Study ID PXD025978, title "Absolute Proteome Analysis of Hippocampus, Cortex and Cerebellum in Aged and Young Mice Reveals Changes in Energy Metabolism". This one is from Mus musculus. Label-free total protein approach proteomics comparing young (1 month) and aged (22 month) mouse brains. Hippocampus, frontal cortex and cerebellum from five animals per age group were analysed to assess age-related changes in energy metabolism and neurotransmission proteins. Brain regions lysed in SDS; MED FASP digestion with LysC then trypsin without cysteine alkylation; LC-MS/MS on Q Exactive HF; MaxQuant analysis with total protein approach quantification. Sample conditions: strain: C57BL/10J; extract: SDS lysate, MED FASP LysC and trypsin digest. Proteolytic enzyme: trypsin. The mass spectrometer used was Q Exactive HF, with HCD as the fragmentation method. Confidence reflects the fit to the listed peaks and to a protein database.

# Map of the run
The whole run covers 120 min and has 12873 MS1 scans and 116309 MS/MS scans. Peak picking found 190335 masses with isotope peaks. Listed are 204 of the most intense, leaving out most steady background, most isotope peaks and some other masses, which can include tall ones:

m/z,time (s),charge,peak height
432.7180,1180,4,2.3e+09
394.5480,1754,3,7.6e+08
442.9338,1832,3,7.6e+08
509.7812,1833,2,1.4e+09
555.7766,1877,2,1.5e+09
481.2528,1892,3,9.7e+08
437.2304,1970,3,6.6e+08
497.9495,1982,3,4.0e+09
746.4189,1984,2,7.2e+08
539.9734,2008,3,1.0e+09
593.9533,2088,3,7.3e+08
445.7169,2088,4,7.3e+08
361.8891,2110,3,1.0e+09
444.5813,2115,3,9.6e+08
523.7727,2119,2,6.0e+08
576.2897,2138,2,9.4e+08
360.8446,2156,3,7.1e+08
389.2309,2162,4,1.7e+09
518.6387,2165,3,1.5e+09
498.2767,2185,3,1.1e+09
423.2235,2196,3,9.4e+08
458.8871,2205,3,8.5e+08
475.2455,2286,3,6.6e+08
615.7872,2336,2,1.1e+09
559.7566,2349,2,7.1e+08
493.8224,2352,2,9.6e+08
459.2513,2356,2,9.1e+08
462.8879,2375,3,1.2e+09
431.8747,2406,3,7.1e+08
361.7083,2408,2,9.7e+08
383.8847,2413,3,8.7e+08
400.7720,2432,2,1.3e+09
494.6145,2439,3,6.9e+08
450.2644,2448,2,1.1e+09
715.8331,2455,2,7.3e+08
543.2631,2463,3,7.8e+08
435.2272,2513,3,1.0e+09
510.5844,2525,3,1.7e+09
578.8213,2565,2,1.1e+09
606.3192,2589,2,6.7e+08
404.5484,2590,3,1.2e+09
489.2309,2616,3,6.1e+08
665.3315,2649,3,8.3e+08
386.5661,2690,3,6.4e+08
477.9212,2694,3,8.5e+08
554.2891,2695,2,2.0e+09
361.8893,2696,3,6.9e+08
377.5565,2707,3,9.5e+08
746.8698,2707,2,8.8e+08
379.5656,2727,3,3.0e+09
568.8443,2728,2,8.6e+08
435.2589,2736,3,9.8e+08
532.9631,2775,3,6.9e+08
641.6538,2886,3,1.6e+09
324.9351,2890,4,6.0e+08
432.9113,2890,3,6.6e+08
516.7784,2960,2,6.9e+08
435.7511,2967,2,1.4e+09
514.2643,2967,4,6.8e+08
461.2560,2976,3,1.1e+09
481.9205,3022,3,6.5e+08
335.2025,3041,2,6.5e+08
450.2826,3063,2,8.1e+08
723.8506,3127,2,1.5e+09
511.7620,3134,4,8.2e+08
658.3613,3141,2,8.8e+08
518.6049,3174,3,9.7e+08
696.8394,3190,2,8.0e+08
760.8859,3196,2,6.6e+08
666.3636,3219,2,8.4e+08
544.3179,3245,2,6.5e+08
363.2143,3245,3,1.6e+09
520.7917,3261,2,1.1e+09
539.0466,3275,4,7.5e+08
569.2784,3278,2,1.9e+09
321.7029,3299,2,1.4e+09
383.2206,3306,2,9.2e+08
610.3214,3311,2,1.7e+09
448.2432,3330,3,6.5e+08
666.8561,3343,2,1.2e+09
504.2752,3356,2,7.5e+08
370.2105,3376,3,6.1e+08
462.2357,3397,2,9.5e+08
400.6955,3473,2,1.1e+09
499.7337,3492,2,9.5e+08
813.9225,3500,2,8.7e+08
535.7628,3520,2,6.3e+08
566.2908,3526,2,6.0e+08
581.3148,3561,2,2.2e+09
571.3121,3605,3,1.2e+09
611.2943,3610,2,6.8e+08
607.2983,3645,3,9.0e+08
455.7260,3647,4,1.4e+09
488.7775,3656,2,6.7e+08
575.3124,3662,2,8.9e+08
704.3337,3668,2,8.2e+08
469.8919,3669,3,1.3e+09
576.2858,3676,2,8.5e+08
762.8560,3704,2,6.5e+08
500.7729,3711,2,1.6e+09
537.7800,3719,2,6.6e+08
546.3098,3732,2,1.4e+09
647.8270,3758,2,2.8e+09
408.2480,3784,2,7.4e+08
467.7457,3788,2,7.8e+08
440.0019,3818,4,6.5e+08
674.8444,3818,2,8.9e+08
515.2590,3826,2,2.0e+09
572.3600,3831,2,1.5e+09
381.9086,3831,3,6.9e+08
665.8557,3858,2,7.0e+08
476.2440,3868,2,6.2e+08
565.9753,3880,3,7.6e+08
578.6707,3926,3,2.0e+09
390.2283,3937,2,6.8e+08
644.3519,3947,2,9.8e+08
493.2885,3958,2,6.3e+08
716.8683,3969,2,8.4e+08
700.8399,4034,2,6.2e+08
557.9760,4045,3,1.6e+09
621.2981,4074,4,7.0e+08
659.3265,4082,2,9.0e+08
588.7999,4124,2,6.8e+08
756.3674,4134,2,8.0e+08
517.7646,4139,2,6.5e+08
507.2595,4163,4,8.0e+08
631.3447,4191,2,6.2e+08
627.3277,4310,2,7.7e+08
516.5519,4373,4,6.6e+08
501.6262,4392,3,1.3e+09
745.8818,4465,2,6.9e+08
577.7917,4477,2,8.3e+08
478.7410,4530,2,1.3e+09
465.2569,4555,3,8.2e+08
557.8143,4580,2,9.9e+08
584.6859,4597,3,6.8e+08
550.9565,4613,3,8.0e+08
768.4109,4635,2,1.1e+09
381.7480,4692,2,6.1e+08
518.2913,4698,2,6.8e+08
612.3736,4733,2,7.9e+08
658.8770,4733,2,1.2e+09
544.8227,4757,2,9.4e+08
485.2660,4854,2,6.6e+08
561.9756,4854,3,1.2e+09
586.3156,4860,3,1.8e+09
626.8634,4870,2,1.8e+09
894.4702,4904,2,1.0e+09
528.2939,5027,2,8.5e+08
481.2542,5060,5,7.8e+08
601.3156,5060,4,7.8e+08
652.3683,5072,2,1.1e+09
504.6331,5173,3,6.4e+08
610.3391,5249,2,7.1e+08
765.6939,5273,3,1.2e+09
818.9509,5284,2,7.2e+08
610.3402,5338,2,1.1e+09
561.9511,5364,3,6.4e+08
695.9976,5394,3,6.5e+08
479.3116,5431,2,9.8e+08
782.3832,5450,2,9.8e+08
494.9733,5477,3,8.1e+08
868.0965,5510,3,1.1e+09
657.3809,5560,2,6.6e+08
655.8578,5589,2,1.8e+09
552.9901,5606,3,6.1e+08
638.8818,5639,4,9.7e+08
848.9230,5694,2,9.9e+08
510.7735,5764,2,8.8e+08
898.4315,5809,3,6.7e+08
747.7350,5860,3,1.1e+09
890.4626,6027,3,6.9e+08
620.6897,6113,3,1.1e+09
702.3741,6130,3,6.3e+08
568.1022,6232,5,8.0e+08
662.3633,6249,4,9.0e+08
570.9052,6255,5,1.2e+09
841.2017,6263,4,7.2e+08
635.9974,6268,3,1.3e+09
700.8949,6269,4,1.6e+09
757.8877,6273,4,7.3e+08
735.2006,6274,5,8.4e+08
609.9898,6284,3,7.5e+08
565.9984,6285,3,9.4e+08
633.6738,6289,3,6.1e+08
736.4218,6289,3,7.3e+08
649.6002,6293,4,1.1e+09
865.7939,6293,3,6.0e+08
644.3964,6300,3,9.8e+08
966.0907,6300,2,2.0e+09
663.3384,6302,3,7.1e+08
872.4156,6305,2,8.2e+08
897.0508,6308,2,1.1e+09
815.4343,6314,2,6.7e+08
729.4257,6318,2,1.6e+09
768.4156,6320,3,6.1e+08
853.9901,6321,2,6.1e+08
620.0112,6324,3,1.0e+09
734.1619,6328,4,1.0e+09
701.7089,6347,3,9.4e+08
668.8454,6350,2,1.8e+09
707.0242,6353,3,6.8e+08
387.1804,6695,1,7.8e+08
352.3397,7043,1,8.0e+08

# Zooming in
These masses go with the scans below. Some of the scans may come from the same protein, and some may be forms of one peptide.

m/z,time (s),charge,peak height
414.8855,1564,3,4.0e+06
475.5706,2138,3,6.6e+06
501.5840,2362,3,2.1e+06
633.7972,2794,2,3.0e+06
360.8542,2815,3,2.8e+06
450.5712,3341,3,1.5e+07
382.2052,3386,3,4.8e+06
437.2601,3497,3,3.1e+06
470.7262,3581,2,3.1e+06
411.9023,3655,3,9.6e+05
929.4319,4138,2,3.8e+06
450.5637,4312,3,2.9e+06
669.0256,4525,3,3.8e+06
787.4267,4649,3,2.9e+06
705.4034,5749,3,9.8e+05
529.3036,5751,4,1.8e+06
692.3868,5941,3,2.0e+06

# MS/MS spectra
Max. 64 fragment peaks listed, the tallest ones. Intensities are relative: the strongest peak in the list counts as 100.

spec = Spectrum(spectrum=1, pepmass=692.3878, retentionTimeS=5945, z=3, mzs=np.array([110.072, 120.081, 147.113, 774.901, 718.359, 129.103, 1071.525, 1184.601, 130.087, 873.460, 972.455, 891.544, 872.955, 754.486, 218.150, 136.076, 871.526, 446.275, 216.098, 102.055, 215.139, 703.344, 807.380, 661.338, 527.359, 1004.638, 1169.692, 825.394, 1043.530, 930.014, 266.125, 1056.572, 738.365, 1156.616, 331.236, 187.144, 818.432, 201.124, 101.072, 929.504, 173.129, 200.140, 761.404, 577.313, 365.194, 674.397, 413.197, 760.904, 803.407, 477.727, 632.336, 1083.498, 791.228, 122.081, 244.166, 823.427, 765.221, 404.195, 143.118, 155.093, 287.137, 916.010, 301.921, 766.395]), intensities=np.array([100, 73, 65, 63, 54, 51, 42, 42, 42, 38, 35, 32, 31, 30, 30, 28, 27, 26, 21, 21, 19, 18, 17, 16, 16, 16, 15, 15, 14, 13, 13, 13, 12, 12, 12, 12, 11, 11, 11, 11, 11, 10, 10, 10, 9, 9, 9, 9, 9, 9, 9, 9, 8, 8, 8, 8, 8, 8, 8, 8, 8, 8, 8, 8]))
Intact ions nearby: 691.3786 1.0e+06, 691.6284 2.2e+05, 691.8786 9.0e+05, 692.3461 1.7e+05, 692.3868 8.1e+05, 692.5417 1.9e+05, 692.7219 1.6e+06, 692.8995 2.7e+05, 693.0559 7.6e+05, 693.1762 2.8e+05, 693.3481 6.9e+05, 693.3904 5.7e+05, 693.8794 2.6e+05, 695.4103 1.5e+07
Top candidate: (-17.03)-QQRNEVSFVIHNLPVLAK 99%
Protein: Selenide, water dikinase 1 (Sephs1, Q8BH69)
Peak identities: imm. Q at 101.072; imm. E at 102.055; imm. H at 110.072; imm. F at 120.081; y1-H2O+ at 129.103; y1-NH3+ at 130.087; y1+ at 147.113; y2-H2O+ at 200.140; y2-NH3+ at 201.124; y2+ at 218.150; y3+ at 331.236; internal IHN at 365.194; b7-H2O++ at 404.195; b7++ at 413.197; y8++ at 446.275; b8-H2O++ at 477.727; y5+ at 527.359; b11++ at 661.338; b12++ at 718.359; y7+ at 754.486; b13-NH3++ at 766.395; b13++ at 774.901; b7-H2O+ at 807.380; b14++ at 823.427; b7+ at 825.394; b15++ at 872.955; b15++ 13C at 873.460; y8+ at 891.544; b16++ at 929.504; b16++ 13C at 930.014; b8+ at 972.455; y9+ at 1004.638; a9+ at 1043.530; b9+ at 1071.525; a10+ at 1156.616; b10+ at 1184.601

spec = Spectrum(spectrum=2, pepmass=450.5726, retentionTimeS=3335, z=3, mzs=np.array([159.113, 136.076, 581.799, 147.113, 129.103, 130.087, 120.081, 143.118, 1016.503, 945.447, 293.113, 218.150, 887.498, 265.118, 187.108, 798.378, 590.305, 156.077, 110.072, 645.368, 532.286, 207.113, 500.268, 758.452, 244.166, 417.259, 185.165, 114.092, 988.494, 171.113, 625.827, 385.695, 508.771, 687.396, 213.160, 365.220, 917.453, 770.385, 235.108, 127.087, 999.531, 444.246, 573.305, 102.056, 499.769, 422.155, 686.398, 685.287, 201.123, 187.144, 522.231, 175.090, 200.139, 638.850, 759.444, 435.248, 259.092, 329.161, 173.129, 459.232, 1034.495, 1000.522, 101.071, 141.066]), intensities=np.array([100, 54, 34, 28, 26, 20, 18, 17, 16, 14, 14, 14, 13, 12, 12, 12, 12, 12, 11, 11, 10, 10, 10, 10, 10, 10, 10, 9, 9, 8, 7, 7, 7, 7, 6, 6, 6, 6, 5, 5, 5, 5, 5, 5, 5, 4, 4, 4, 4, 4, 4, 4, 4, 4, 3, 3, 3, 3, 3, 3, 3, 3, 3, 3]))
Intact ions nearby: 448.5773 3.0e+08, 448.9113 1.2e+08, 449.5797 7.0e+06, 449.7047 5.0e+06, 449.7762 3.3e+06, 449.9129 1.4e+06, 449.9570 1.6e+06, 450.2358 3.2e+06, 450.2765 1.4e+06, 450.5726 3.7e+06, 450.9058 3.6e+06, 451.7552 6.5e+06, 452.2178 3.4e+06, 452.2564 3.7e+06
Top candidate: VAYEELLDNRK 99%
Protein: Isoform 2 of Seizure 6-like protein 2 (Sez6l2, Q4V9Z5-2) (or a close relative)
Peak identities: imm. E at 102.056; y1-H2O+ at 129.103; y1-NH3+ at 130.087; imm. Y at 136.076; a2+ at 143.118; y1+ at 147.113; b2+ at 171.113; y3+ at 417.259; internal YEE at 422.155; y7-H2O++ at 435.248; y7++ at 444.246; y8-H2O++ at 499.769; y8-NH3++ at 500.268; y8++ at 508.771; y4+ at 532.286; y9-NH3++ at 581.799; y9++ at 590.305; y10++ at 625.827; y5+ at 645.368; y6+ at 758.452; y7+ at 887.498

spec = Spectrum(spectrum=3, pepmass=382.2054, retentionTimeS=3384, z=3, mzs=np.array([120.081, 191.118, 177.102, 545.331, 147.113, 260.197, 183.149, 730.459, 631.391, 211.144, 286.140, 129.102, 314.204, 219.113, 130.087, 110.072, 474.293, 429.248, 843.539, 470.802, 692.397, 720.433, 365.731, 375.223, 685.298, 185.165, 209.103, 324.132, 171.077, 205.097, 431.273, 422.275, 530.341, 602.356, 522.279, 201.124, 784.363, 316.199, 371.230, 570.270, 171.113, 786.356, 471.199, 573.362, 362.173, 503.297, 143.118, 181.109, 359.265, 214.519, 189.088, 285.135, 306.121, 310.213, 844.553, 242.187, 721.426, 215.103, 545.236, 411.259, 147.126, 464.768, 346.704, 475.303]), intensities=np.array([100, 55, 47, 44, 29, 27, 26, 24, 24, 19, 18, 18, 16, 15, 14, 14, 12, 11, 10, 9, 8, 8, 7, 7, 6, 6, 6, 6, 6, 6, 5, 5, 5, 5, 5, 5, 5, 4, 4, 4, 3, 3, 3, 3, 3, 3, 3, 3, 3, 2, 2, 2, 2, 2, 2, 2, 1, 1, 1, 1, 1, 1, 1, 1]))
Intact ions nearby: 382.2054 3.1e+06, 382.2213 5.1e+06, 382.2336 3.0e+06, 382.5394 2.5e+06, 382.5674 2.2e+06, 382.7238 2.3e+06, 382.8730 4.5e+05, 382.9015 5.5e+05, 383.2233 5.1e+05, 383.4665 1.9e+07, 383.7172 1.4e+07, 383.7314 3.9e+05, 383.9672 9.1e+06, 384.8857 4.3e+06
Top candidate: TDAHFVDVIK 99%
Protein: Adenylate cyclase type 9 (Adcy9, P51830)
Peak identities: imm. H at 110.072; imm. F at 120.081; y1-H2O+ at 129.102; y1-NH3+ at 130.087; y1+ at 147.113; a2+ at 189.088; y2-H2O+ at 242.187; y2+ at 260.197; internal DAH at 324.132; y3+ at 359.265; internal FVD at 362.173; y7++ at 429.248; y8++ at 464.768; internal DAHF at 471.199; y4+ at 474.293; y9++ at 522.279; y5+ at 573.362; y6+ at 720.433
Probable co-eluting peptide: GFPLVTVQRK, 3+, precursor 382.23. Ions: b2+ at 205.097; y3+ at 431.273; y4+ at 530.341; y5+ at 631.391; y6+ at 730.459; y7+ at 843.539

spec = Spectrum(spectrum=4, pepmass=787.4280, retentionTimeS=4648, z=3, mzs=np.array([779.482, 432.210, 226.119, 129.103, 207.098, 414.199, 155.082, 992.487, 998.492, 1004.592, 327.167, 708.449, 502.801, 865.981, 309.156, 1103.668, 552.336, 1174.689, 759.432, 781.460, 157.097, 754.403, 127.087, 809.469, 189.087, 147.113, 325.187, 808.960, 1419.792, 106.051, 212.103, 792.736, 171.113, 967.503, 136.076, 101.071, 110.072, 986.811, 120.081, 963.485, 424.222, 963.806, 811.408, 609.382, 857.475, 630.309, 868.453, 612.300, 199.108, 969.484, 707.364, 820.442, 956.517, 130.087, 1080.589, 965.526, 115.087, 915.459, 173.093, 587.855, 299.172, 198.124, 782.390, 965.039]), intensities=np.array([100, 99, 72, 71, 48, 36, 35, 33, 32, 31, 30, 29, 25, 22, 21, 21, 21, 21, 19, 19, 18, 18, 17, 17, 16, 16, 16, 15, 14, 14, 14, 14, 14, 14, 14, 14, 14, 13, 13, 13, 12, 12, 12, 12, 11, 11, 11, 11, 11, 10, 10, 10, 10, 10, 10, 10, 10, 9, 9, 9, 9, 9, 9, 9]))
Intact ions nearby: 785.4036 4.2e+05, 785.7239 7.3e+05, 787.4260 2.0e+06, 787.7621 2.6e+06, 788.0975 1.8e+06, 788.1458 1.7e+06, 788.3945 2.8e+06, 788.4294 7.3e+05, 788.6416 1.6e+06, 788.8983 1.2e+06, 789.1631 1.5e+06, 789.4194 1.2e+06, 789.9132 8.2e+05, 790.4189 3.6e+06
Top candidate: PRIIEVAPQVATQNVNPTPGATS 99%
Protein: Selenide, water dikinase 1 (Sephs1, Q8BH69)
Peak identities: imm. Q at 101.071; y1+ at 106.051; internal PG-CO at 127.087; internal PG at 155.082; internal VA at 171.113; internal AT at 173.093; y2-H2O+ at 189.087; internal PQ-CO at 198.124; internal PT at 199.108; y2+ at 207.098; internal NP at 212.103; internal PQ at 226.119; internal QVA at 299.172; internal PQV at 325.187; internal TPGA at 327.167; y5-H2O+ at 414.199; internal PTPGA at 424.222; y5+ at 432.210; b9++ at 502.801; b10++ at 552.336; b11++ at 587.855; b5+ at 609.382; y7-H2O+ at 612.300; y7+ at 630.309; b6+ at 708.449; b14++ at 759.432; b7+ at 779.482; b15++ at 808.960; b16-NH3++ at 857.475; b16++ at 865.981; b18-NH3++ at 956.517; b18++ at 965.039; b9+ at 1004.592; b10+ at 1103.668; b11+ at 1174.689

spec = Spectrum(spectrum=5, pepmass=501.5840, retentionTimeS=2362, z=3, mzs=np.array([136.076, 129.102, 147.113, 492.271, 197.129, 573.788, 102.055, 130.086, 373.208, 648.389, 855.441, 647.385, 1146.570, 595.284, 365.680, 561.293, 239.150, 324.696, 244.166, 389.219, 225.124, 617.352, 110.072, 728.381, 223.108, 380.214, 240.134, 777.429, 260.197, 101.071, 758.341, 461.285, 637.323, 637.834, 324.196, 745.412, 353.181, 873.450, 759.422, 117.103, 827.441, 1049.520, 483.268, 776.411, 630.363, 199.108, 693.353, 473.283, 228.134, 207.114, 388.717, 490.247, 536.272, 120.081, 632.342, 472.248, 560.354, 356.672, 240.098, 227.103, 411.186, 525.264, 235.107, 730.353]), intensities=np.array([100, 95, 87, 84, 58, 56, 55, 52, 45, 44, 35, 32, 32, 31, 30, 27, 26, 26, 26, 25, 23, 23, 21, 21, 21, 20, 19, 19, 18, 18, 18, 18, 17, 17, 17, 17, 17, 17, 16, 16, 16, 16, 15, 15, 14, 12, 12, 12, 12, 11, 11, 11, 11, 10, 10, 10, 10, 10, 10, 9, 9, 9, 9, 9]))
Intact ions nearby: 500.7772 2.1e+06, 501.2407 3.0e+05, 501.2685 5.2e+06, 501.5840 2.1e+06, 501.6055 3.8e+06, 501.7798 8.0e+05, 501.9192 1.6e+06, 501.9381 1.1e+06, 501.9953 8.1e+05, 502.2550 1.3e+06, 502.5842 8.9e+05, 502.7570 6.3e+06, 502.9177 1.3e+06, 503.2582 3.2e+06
Top candidate: SYRTSYQEEVIK 90%
Protein: Adenylate cyclase type 9 (Adcy9, P51830)
Peak identities: imm. Q at 101.071; imm. E at 102.055; y1-H2O+ at 129.102; y1-NH3+ at 130.086; imm. Y at 136.076; y1+ at 147.113; a2+ at 223.108; y2+ at 260.197; y6++ at 373.208; b5+ at 595.284; y5+ at 617.352; y6-NH3+ at 728.381; a6+ at 730.353; y6+ at 745.412; b6+ at 758.341
Probable co-eluting peptide: VQKPPTDVTYPEK, 3+, precursor 501.27. Ions: b2+ at 228.134; y4+ at 536.272; y5+ at 637.323; y9+ at 1049.520; y10+ at 1146.570

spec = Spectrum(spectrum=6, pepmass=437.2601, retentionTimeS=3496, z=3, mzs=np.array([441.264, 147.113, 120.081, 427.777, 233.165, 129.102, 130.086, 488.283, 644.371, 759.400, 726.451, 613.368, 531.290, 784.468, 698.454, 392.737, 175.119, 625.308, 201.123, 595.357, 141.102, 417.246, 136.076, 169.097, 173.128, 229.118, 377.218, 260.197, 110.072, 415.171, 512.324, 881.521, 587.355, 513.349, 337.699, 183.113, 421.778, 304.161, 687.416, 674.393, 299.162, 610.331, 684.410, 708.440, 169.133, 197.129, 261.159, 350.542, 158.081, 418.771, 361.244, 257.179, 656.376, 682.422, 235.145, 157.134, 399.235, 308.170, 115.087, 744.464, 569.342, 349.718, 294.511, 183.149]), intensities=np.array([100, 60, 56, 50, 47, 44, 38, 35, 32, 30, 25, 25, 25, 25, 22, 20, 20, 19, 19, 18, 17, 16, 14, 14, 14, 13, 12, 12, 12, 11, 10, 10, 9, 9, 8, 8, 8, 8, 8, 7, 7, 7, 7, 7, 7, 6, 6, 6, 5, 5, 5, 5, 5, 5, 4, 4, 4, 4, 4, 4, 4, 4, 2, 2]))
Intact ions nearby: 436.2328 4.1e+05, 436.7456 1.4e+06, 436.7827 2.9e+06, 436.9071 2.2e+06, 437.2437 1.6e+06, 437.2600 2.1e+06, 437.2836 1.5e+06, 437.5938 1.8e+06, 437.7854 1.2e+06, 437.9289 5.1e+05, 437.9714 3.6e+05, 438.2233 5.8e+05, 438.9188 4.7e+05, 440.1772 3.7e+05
Top candidate: FIPAPPSSPLRK 98%
Protein: CCR4-NOT transcription complex subunit 10 (Cnot10, Q8BH15)
Peak identities: imm. F at 120.081; y1-H2O+ at 129.102; y1-NH3+ at 130.086; y1+ at 147.113; a2+ at 233.165; y4++ at 257.179; b2+ at 261.159; y10+++ at 350.542; y7++ at 392.737; y8++ at 441.264; y4+ at 513.349; y6+ at 687.416; y7+ at 784.468; y8+ at 881.521

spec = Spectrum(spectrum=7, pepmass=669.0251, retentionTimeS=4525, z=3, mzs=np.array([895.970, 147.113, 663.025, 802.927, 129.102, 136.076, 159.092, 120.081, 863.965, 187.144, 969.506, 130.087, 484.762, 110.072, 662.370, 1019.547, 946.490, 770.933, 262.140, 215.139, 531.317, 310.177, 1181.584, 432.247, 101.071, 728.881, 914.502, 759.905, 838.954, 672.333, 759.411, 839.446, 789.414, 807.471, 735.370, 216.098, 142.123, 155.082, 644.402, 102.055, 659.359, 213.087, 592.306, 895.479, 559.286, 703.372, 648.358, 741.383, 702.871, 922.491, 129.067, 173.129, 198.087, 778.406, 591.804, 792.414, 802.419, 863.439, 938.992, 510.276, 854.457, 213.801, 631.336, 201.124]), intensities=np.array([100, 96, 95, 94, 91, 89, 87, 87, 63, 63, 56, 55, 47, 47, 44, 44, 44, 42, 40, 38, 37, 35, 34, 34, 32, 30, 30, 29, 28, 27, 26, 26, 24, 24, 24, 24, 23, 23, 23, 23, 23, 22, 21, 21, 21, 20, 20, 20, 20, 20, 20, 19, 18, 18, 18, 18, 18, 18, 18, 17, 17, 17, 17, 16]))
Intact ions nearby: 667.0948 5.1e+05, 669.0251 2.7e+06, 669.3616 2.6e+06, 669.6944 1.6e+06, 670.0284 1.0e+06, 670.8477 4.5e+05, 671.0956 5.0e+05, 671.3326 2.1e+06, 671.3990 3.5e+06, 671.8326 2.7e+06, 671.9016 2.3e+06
Top candidate: QSIVLRSSDPDYLVAVDK 99%
Protein: Beta-galactosidase (Glb1, P23780)
Peak identities: a1+ at 101.071; y1-H2O+ at 129.102; y1-NH3+ at 130.087; imm. Y at 136.076; y1+ at 147.113; internal SI-CO at 173.129; b2-H2O+ at 198.087; internal SI at 201.124; internal DP at 213.087; b2+ at 216.098; y2+ at 262.140; y4+ at 432.247; b9-H2O++ at 484.762; y9++ at 510.276; y5+ at 531.317; y6+ at 644.402; precursor-H2O+++ at 663.025; b12-H2O++ at 672.333; b13-H2O++ at 728.881; b14-H2O++ at 778.406; y14++ at 789.414; y7+ at 807.471; y15++ at 838.954; b16-NH3++ at 863.965; y16++ at 895.479; y8+ at 922.491; y17++ at 938.992; b9-NH3+ at 969.506; y9+ at 1019.547; b11-NH3+ at 1181.584

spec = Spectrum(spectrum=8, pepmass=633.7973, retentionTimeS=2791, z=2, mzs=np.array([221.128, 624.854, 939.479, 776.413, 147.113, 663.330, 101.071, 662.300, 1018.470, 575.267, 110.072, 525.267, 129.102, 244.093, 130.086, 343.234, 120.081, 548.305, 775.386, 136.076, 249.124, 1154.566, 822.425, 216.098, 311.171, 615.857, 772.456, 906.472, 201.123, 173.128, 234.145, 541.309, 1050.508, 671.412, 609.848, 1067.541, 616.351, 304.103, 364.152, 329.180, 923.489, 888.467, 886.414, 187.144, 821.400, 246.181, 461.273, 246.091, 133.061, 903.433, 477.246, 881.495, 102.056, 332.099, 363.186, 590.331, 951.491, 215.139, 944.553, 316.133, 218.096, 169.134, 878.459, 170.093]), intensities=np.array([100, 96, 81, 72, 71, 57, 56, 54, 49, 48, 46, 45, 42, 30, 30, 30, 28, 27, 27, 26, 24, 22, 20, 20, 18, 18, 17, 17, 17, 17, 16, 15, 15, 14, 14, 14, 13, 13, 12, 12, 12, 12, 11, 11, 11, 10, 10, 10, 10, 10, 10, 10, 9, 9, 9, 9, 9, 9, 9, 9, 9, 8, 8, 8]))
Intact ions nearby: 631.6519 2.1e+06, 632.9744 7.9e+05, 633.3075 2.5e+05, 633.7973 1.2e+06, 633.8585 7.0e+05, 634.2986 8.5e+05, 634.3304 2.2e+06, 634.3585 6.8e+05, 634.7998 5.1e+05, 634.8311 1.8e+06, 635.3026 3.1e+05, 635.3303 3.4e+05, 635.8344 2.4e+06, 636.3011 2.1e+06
Top candidate: TFDQLSPDESK 99%
Protein: Reticulocalbin-1 (Rcn1, Q05186)
Peak identities: imm. Q at 101.071; imm. E at 102.056; imm. F at 120.081; y1-H2O+ at 129.102; y1-NH3+ at 130.086; y1+ at 147.113; a2+ at 221.128; y2+ at 234.145; b2+ at 249.124; internal QLS-H2O at 311.171; internal QLS at 329.180; y3+ at 363.186; b3+ at 364.152; y5+ at 575.267; y6+ at 662.300; y7+ at 775.386; y8-NH3+ at 886.414; y9+ at 1018.470

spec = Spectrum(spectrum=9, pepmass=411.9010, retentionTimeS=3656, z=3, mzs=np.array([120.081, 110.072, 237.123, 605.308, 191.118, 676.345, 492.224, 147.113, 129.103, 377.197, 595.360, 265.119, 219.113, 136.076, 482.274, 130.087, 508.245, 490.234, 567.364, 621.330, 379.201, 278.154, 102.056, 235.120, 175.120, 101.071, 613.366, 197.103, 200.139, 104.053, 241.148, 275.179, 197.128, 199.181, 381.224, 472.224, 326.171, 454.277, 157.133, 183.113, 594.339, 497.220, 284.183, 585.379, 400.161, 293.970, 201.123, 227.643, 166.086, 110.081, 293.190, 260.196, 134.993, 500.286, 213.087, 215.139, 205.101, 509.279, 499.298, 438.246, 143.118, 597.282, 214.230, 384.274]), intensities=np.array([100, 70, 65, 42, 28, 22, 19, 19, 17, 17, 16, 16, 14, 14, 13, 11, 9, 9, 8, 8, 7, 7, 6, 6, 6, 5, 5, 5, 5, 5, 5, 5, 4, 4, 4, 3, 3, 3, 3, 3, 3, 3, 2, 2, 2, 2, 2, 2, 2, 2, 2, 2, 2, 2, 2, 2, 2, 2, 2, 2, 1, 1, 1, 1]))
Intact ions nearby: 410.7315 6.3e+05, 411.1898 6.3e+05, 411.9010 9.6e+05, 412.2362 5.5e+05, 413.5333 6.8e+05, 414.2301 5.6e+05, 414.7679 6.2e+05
Top candidate: ELRTIIETMK 99%
Protein: SH3 domain-containing kinase-binding protein 1 (Sh3kbp1, Q8R550)
Peak identities: a1+ at 102.056; imm. M at 104.053; y1-H2O+ at 129.103; y1-NH3+ at 130.087; y1+ at 147.113; b3-H2O++ at 191.118; a2+ at 215.139; y2+ at 278.154; y3+ at 379.201; b3-H2O+ at 381.224; b4-H2O+ at 482.274; y4-H2O+ at 490.234; b4+ at 500.286; y4+ at 508.245; b5-H2O+ at 595.360; b5+ at 613.366; y5+ at 621.330

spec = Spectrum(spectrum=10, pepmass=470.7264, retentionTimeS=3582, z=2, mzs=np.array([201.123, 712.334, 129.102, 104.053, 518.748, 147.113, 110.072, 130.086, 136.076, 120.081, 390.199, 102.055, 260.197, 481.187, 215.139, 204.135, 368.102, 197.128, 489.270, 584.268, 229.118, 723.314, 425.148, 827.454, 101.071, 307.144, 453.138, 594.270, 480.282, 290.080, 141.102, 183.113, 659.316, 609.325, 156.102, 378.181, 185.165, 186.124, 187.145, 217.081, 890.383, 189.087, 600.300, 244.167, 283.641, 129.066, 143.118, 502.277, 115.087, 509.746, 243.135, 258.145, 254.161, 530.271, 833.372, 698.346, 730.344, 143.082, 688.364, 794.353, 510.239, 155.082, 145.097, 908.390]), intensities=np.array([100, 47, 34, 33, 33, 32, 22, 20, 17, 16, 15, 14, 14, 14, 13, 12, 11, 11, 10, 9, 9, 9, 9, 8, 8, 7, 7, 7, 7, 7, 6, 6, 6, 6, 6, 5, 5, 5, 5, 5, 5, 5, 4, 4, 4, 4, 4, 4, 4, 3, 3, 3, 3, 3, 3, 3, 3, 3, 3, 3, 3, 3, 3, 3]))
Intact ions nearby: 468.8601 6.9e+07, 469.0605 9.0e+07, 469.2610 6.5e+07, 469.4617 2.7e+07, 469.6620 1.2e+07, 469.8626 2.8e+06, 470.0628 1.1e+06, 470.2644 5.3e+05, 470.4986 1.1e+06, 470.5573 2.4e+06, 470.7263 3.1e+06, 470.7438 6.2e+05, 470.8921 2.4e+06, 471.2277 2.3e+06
Top candidate: DICEGYLK 99%
Protein: Rho guanine nucleotide exchange factor 9 (Arhgef9, Q3UTH8)
Peak identities: imm. E at 102.055; y1-H2O+ at 129.102; y1-NH3+ at 130.086; imm. Y at 136.076; y1+ at 147.113; a2+ at 201.123; b2+ at 229.118; y2+ at 260.197; internal CEG at 290.080; y4+ at 480.282; y5+ at 609.325; y6+ at 712.334

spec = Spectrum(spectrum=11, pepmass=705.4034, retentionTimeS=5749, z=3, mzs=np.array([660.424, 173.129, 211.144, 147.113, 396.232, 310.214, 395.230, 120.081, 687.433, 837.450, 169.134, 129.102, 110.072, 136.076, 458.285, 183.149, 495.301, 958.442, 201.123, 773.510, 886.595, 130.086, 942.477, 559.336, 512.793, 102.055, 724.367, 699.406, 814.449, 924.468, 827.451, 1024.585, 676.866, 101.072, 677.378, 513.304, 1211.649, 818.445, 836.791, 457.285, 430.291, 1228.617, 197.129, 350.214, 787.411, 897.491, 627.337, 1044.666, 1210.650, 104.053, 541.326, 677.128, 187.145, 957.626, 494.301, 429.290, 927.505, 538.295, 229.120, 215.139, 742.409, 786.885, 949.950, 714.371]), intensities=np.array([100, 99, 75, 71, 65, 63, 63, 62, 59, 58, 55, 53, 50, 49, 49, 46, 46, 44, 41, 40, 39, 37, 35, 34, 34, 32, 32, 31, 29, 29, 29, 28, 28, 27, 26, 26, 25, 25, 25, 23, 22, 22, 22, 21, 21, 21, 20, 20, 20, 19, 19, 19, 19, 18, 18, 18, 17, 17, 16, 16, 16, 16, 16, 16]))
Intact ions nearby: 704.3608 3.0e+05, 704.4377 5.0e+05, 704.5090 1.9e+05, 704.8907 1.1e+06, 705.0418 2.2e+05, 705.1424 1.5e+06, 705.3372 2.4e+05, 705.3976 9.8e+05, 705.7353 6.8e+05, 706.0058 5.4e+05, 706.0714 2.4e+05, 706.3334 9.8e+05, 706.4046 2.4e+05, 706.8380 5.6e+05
Top candidate: GRWAGVSLDQSALLPLRFK 99%
Protein: Adenylate cyclase type 9 (Adcy9, P51830)
Peak identities: imm. Q at 101.072; imm. F at 120.081; y1-H2O+ at 129.102; y1-NH3+ at 130.086; y1+ at 147.113; b6+ at 627.337; y5+ at 660.424; precursor-H2O+++ at 699.406; b7+ at 714.371; y6+ at 773.510; b8+ at 827.451; y7+ at 886.595; b9-H2O+ at 924.468; b9+ at 942.477; y8+ at 957.626; y9+ at 1044.666; b12+ at 1228.617

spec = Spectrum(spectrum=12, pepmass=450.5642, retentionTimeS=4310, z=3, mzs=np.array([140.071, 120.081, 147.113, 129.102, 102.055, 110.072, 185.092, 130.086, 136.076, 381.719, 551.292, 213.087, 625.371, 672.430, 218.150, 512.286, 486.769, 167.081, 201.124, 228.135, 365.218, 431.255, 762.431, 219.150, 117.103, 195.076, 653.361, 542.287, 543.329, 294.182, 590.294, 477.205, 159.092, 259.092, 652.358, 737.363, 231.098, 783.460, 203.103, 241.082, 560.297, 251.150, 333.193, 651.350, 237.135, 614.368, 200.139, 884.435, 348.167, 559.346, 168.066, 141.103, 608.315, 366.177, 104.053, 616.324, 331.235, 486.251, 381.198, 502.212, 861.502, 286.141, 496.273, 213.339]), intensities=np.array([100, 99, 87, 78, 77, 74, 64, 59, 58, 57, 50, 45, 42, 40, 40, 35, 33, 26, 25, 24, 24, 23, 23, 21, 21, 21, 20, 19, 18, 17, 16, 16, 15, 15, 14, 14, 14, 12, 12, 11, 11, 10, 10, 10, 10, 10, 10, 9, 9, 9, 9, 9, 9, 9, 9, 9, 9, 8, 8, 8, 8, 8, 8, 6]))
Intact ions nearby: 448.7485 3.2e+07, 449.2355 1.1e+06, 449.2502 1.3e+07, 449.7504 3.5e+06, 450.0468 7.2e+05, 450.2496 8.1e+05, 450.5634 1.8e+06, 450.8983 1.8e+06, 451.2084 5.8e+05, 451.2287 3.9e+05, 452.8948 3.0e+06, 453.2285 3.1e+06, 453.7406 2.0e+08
Top candidate: ETEEVHLFFAK 99%
Protein: Rho guanine nucleotide exchange factor 9 (Arhgef9, Q3UTH8)
Peak identities: a1+ at 102.055; imm. H at 110.072; imm. F at 120.081; y1-H2O+ at 129.102; y1-NH3+ at 130.086; y1+ at 147.113; y2-H2O+ at 200.139; y2-NH3+ at 201.124; a2+ at 203.103; b2-H2O+ at 213.087; y2+ at 218.150; b2+ at 231.098; internal VH at 237.135; internal EE-H2O at 241.082; internal HL at 251.150; internal EE at 259.092; internal EVH-H2O at 348.167; y3+ at 365.218; internal EVH at 366.177; y6++ at 381.719; y7++ at 431.255; y8-H2O++ at 486.769; y4+ at 512.286; y9-H2O++ at 551.292; y9++ at 560.297; y5+ at 625.371; y6+ at 762.431; y7+ at 861.502

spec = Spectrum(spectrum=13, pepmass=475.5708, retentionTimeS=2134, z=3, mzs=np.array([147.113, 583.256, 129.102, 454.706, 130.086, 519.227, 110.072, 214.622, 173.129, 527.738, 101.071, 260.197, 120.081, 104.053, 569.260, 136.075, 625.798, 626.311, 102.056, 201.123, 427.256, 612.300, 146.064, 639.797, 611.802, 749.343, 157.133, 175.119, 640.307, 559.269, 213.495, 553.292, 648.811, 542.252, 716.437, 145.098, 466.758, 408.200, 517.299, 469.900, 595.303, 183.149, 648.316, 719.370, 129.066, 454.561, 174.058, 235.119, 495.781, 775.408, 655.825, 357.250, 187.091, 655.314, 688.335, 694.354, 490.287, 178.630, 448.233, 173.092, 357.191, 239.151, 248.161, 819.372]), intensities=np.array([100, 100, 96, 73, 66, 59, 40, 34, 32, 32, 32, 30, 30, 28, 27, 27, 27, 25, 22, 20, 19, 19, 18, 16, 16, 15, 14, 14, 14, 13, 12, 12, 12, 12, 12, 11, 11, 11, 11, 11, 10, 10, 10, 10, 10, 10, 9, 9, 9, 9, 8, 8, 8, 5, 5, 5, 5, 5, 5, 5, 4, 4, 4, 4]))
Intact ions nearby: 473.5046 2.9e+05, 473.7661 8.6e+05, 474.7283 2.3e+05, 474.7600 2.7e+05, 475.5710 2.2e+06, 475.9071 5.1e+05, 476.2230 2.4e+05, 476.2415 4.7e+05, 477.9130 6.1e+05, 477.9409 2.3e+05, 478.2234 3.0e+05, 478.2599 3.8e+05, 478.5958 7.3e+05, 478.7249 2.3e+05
Top candidate: RRDMFSDEQLK 99%
Protein: Rho guanine nucleotide exchange factor 9 (Arhgef9, Q3UTH8)
Peak identities: imm. Q at 101.071; imm. E at 102.056; imm. M at 104.053; imm. F at 120.081; y1-H2O+ at 129.102; y1-NH3+ at 130.086; y1+ at 147.113; b3++ at 214.622; y2+ at 260.197; b7++ at 454.706; y4+ at 517.299; b8++ at 519.227; b4-NH3+ at 542.252; b9++ at 583.256; y10-H2O++ at 625.798; b10++ at 639.797; b5-H2O+ at 688.335

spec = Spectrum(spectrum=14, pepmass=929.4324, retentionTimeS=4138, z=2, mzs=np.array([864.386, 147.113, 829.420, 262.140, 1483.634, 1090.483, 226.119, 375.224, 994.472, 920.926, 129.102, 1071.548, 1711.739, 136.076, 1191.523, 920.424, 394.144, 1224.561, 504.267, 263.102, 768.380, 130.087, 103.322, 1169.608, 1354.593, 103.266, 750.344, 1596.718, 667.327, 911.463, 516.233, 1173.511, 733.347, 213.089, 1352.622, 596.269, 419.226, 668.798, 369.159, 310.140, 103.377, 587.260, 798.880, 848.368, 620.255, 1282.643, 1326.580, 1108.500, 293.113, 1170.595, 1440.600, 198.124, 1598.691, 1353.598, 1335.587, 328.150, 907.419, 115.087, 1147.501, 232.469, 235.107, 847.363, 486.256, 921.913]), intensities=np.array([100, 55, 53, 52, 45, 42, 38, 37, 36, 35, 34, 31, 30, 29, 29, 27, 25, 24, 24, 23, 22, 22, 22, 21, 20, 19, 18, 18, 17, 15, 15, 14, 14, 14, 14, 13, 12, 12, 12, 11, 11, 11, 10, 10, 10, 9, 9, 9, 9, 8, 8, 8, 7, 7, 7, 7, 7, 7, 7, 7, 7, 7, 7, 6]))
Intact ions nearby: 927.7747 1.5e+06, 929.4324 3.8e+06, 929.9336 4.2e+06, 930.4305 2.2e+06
Top candidate: (+42.01)-STRESFNPETYELDK 99%
Protein: Selenide, water dikinase 1 (Sephs1, Q8BH69)
Peak identities: y1-H2O+ at 129.102; y1-NH3+ at 130.087; imm. Y at 136.076; y1+ at 147.113; b2-H2O+ at 213.089; internal SF at 235.107; y2+ at 262.140; internal YE at 293.113; internal PET-H2O at 310.140; internal PET at 328.150; y3+ at 375.224; y4-H2O+ at 486.256; y4+ at 504.267; b10-H2O++ at 587.260; b10++ at 596.269; internal PETYE at 620.255; y5+ at 667.327; b11-H2O++ at 668.798; b6+ at 750.344; y6+ at 768.380; b7-NH3+ at 847.363; b7+ at 864.386; precursor-H2O++ at 920.424; precursor-NH3++ at 920.926; y8+ at 994.472; b9+ at 1090.483; b10-H2O+ at 1173.511; b10+ at 1191.523; b11+ at 1354.593; b12+ at 1483.634; b13+ at 1596.718; b14+ at 1711.739

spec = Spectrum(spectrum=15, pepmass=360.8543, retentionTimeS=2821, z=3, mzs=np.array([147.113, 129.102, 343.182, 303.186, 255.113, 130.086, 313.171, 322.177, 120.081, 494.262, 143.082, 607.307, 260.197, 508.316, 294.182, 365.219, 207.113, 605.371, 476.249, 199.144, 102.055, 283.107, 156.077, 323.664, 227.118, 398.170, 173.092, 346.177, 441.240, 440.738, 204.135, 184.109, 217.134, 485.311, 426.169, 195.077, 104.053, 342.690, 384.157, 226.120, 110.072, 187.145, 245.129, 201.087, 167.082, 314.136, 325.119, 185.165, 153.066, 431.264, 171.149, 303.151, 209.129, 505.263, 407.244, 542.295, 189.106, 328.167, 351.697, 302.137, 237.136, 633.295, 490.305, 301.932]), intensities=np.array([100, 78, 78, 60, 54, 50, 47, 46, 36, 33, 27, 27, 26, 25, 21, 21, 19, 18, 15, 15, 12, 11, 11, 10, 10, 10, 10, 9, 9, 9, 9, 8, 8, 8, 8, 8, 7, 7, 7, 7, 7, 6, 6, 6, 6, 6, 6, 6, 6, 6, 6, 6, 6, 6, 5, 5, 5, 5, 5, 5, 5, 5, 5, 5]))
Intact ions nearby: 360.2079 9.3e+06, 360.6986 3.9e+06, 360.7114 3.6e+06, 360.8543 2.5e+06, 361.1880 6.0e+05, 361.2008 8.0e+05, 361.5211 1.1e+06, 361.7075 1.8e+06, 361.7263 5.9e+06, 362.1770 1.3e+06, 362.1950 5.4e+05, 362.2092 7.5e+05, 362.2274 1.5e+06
Top candidate: AEERFPFGK 98%
Protein: Adenylate cyclase type 9 (Adcy9, P51830)
Peak identities: imm. E at 102.055; imm. F at 120.081; y1-H2O+ at 129.102; y1-NH3+ at 130.086; y1+ at 147.113; a2+ at 173.092; b2+ at 201.087; y2+ at 204.135; a3+ at 302.137; y7++ at 440.738; y7++ 13C at 441.240; y8++ at 505.263; b5+ at 633.295

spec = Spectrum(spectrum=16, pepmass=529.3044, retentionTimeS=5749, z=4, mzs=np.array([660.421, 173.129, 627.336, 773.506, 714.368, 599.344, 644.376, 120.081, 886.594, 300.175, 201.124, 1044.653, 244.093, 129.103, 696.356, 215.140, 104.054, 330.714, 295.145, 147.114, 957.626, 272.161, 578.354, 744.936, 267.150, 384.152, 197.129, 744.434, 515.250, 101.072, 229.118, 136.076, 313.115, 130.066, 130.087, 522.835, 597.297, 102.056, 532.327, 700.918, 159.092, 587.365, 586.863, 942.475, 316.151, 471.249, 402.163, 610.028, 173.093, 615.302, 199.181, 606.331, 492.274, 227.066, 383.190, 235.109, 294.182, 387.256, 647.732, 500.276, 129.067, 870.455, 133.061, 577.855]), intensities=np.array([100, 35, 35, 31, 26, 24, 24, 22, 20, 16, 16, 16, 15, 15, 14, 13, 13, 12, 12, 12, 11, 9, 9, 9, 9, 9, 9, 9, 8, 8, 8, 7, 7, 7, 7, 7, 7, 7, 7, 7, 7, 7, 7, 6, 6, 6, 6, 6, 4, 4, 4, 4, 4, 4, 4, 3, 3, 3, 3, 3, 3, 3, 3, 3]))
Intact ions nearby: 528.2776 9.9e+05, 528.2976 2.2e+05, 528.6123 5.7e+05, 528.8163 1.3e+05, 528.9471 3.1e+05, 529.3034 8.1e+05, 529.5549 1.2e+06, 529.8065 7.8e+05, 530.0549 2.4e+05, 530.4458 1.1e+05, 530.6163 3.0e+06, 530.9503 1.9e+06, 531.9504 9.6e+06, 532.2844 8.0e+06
The same neutral mass as scan 11, in a different charge state and at about the same time. Recurring here: that scan's b7+, b9+, y1+, y5+, y6+, y7+, y8+ and y9+.
Top candidate: GRWAGVSLDQSALLPLRFK 99%
Protein: Adenylate cyclase type 9 (Adcy9, P51830)
Peak identities: imm. Q at 101.072; imm. F at 120.081; internal AG at 129.067; y1-H2O+ at 129.103; y1-NH3+ at 130.087; y1+ at 147.114; imm. W at 159.092; internal SL-CO at 173.129; internal SL at 201.124; internal LD at 229.118; internal DQ at 244.093; internal SAL at 272.161; y2+ at 294.182; internal SLD at 316.151; y5++ at 330.714; y6++ at 387.256; internal DQSA at 402.163; b4+ at 471.249; y9++ at 522.835; y10-H2O++ at 577.855; y10-NH3++ at 578.354; y10++ at 586.863; y10++ 13C at 587.365; a6+ at 599.344; b6+ at 627.336; y11++ at 644.376; y5+ at 660.421; b7-H2O+ at 696.356; y12++ at 700.918; b7+ at 714.368; y13++ at 744.434; y13++ 13C at 744.936; y6+ at 773.506; y7+ at 886.594; b9+ at 942.475; y8+ at 957.626; y9+ at 1044.653

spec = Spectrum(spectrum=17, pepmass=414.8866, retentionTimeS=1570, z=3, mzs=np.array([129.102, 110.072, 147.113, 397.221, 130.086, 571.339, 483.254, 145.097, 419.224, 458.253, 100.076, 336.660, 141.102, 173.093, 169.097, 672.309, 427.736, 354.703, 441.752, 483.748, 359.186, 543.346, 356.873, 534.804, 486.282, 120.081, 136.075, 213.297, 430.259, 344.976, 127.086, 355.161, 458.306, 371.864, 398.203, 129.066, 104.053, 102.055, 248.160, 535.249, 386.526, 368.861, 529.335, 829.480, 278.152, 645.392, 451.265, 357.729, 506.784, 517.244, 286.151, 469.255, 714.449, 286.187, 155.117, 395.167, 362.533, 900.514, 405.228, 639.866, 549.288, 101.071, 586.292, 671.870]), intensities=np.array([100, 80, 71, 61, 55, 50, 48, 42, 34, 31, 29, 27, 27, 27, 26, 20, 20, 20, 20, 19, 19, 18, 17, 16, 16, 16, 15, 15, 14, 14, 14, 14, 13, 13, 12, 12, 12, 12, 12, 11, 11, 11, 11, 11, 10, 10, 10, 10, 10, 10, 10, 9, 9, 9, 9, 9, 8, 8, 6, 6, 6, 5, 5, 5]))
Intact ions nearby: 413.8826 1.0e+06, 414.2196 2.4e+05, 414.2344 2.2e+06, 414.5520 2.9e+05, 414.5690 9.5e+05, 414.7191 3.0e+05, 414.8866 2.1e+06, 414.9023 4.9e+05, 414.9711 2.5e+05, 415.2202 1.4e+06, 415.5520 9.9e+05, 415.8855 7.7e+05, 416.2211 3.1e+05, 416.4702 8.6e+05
Top candidate: RMAVLHEQMK 99%
Protein: Nuclear autoantigenic sperm protein (Nasp, Q99MD9)
Peak identities: imm. Q at 101.071; imm. E at 102.055; imm. M at 104.053; imm. H at 110.072; y1-H2O+ at 129.102; y1-NH3+ at 130.086; y1+ at 147.113; y2+ at 278.152; y5++ at 336.660; b6++ at 354.703; b3+ at 359.186; internal HEQ at 395.167; b7++ at 419.224; a4+ at 430.259; b4+ at 458.253; y8-H2O++ at 469.255; b8++ at 483.254; y4-H2O+ at 517.244; y4+ at 535.249; a5+ at 543.346; b5+ at 571.339; y5+ at 672.309

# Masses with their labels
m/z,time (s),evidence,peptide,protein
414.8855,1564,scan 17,RMAVLHEQMK,Nasp
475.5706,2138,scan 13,RRDMFSDEQLK,Arhgef9
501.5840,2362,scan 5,SYRTSYQEEVIK,Adcy9
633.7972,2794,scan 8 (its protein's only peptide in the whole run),TFDQLSPDESK,Rcn1 (rests on one peptide)
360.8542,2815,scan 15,AEERFPFGK,Adcy9
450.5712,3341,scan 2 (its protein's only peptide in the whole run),VAYEELLDNRK,Sez6l2 (or a close relative) (rests on one peptide)
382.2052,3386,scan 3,TDAHFVDVIK,Adcy9
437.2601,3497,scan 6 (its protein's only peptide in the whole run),FIPAPPSSPLRK,Cnot10 (rests on one peptide)
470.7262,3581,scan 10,DICEGYLK,Arhgef9
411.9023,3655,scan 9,ELRTIIETMK,Sh3kbp1
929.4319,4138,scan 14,(+42.01)-STRESFNPETYELDK,Sephs1
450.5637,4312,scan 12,ETEEVHLFFAK,Arhgef9
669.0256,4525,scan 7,QSIVLRSSDPDYLVAVDK,Glb1
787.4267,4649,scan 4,PRIIEVAPQVATQNVNPTPGATS,Sephs1
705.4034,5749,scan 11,GRWAGVSLDQSALLPLRFK,Adcy9
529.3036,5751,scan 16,GRWAGVSLDQSALLPLRFK,Adcy9
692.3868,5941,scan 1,(-17.03)-QQRNEVSFVIHNLPVLAK,Sephs1

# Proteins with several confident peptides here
- Scans 1, 4 and 14: 3 peptides of Selenide, water dikinase 1 (Sephs1, Q8BH69). These scans cover residues 2-16, 281-298 and 370-392 of its 392 residues.
- Scans 3, 5, 11, 15 and 16: 4 peptides of Adenylate cyclase type 9 (Adcy9, P51830). These scans cover residues 700-718, 724-733, 762-773 and 1318-1326 of its 1353 residues.
- Scans 10, 12 and 13: 3 peptides of Rho guanine nucleotide exchange factor 9 (Arhgef9, Q3UTH8). These scans cover residues 124-131, 136-146 and 398-408 of its 516 residues.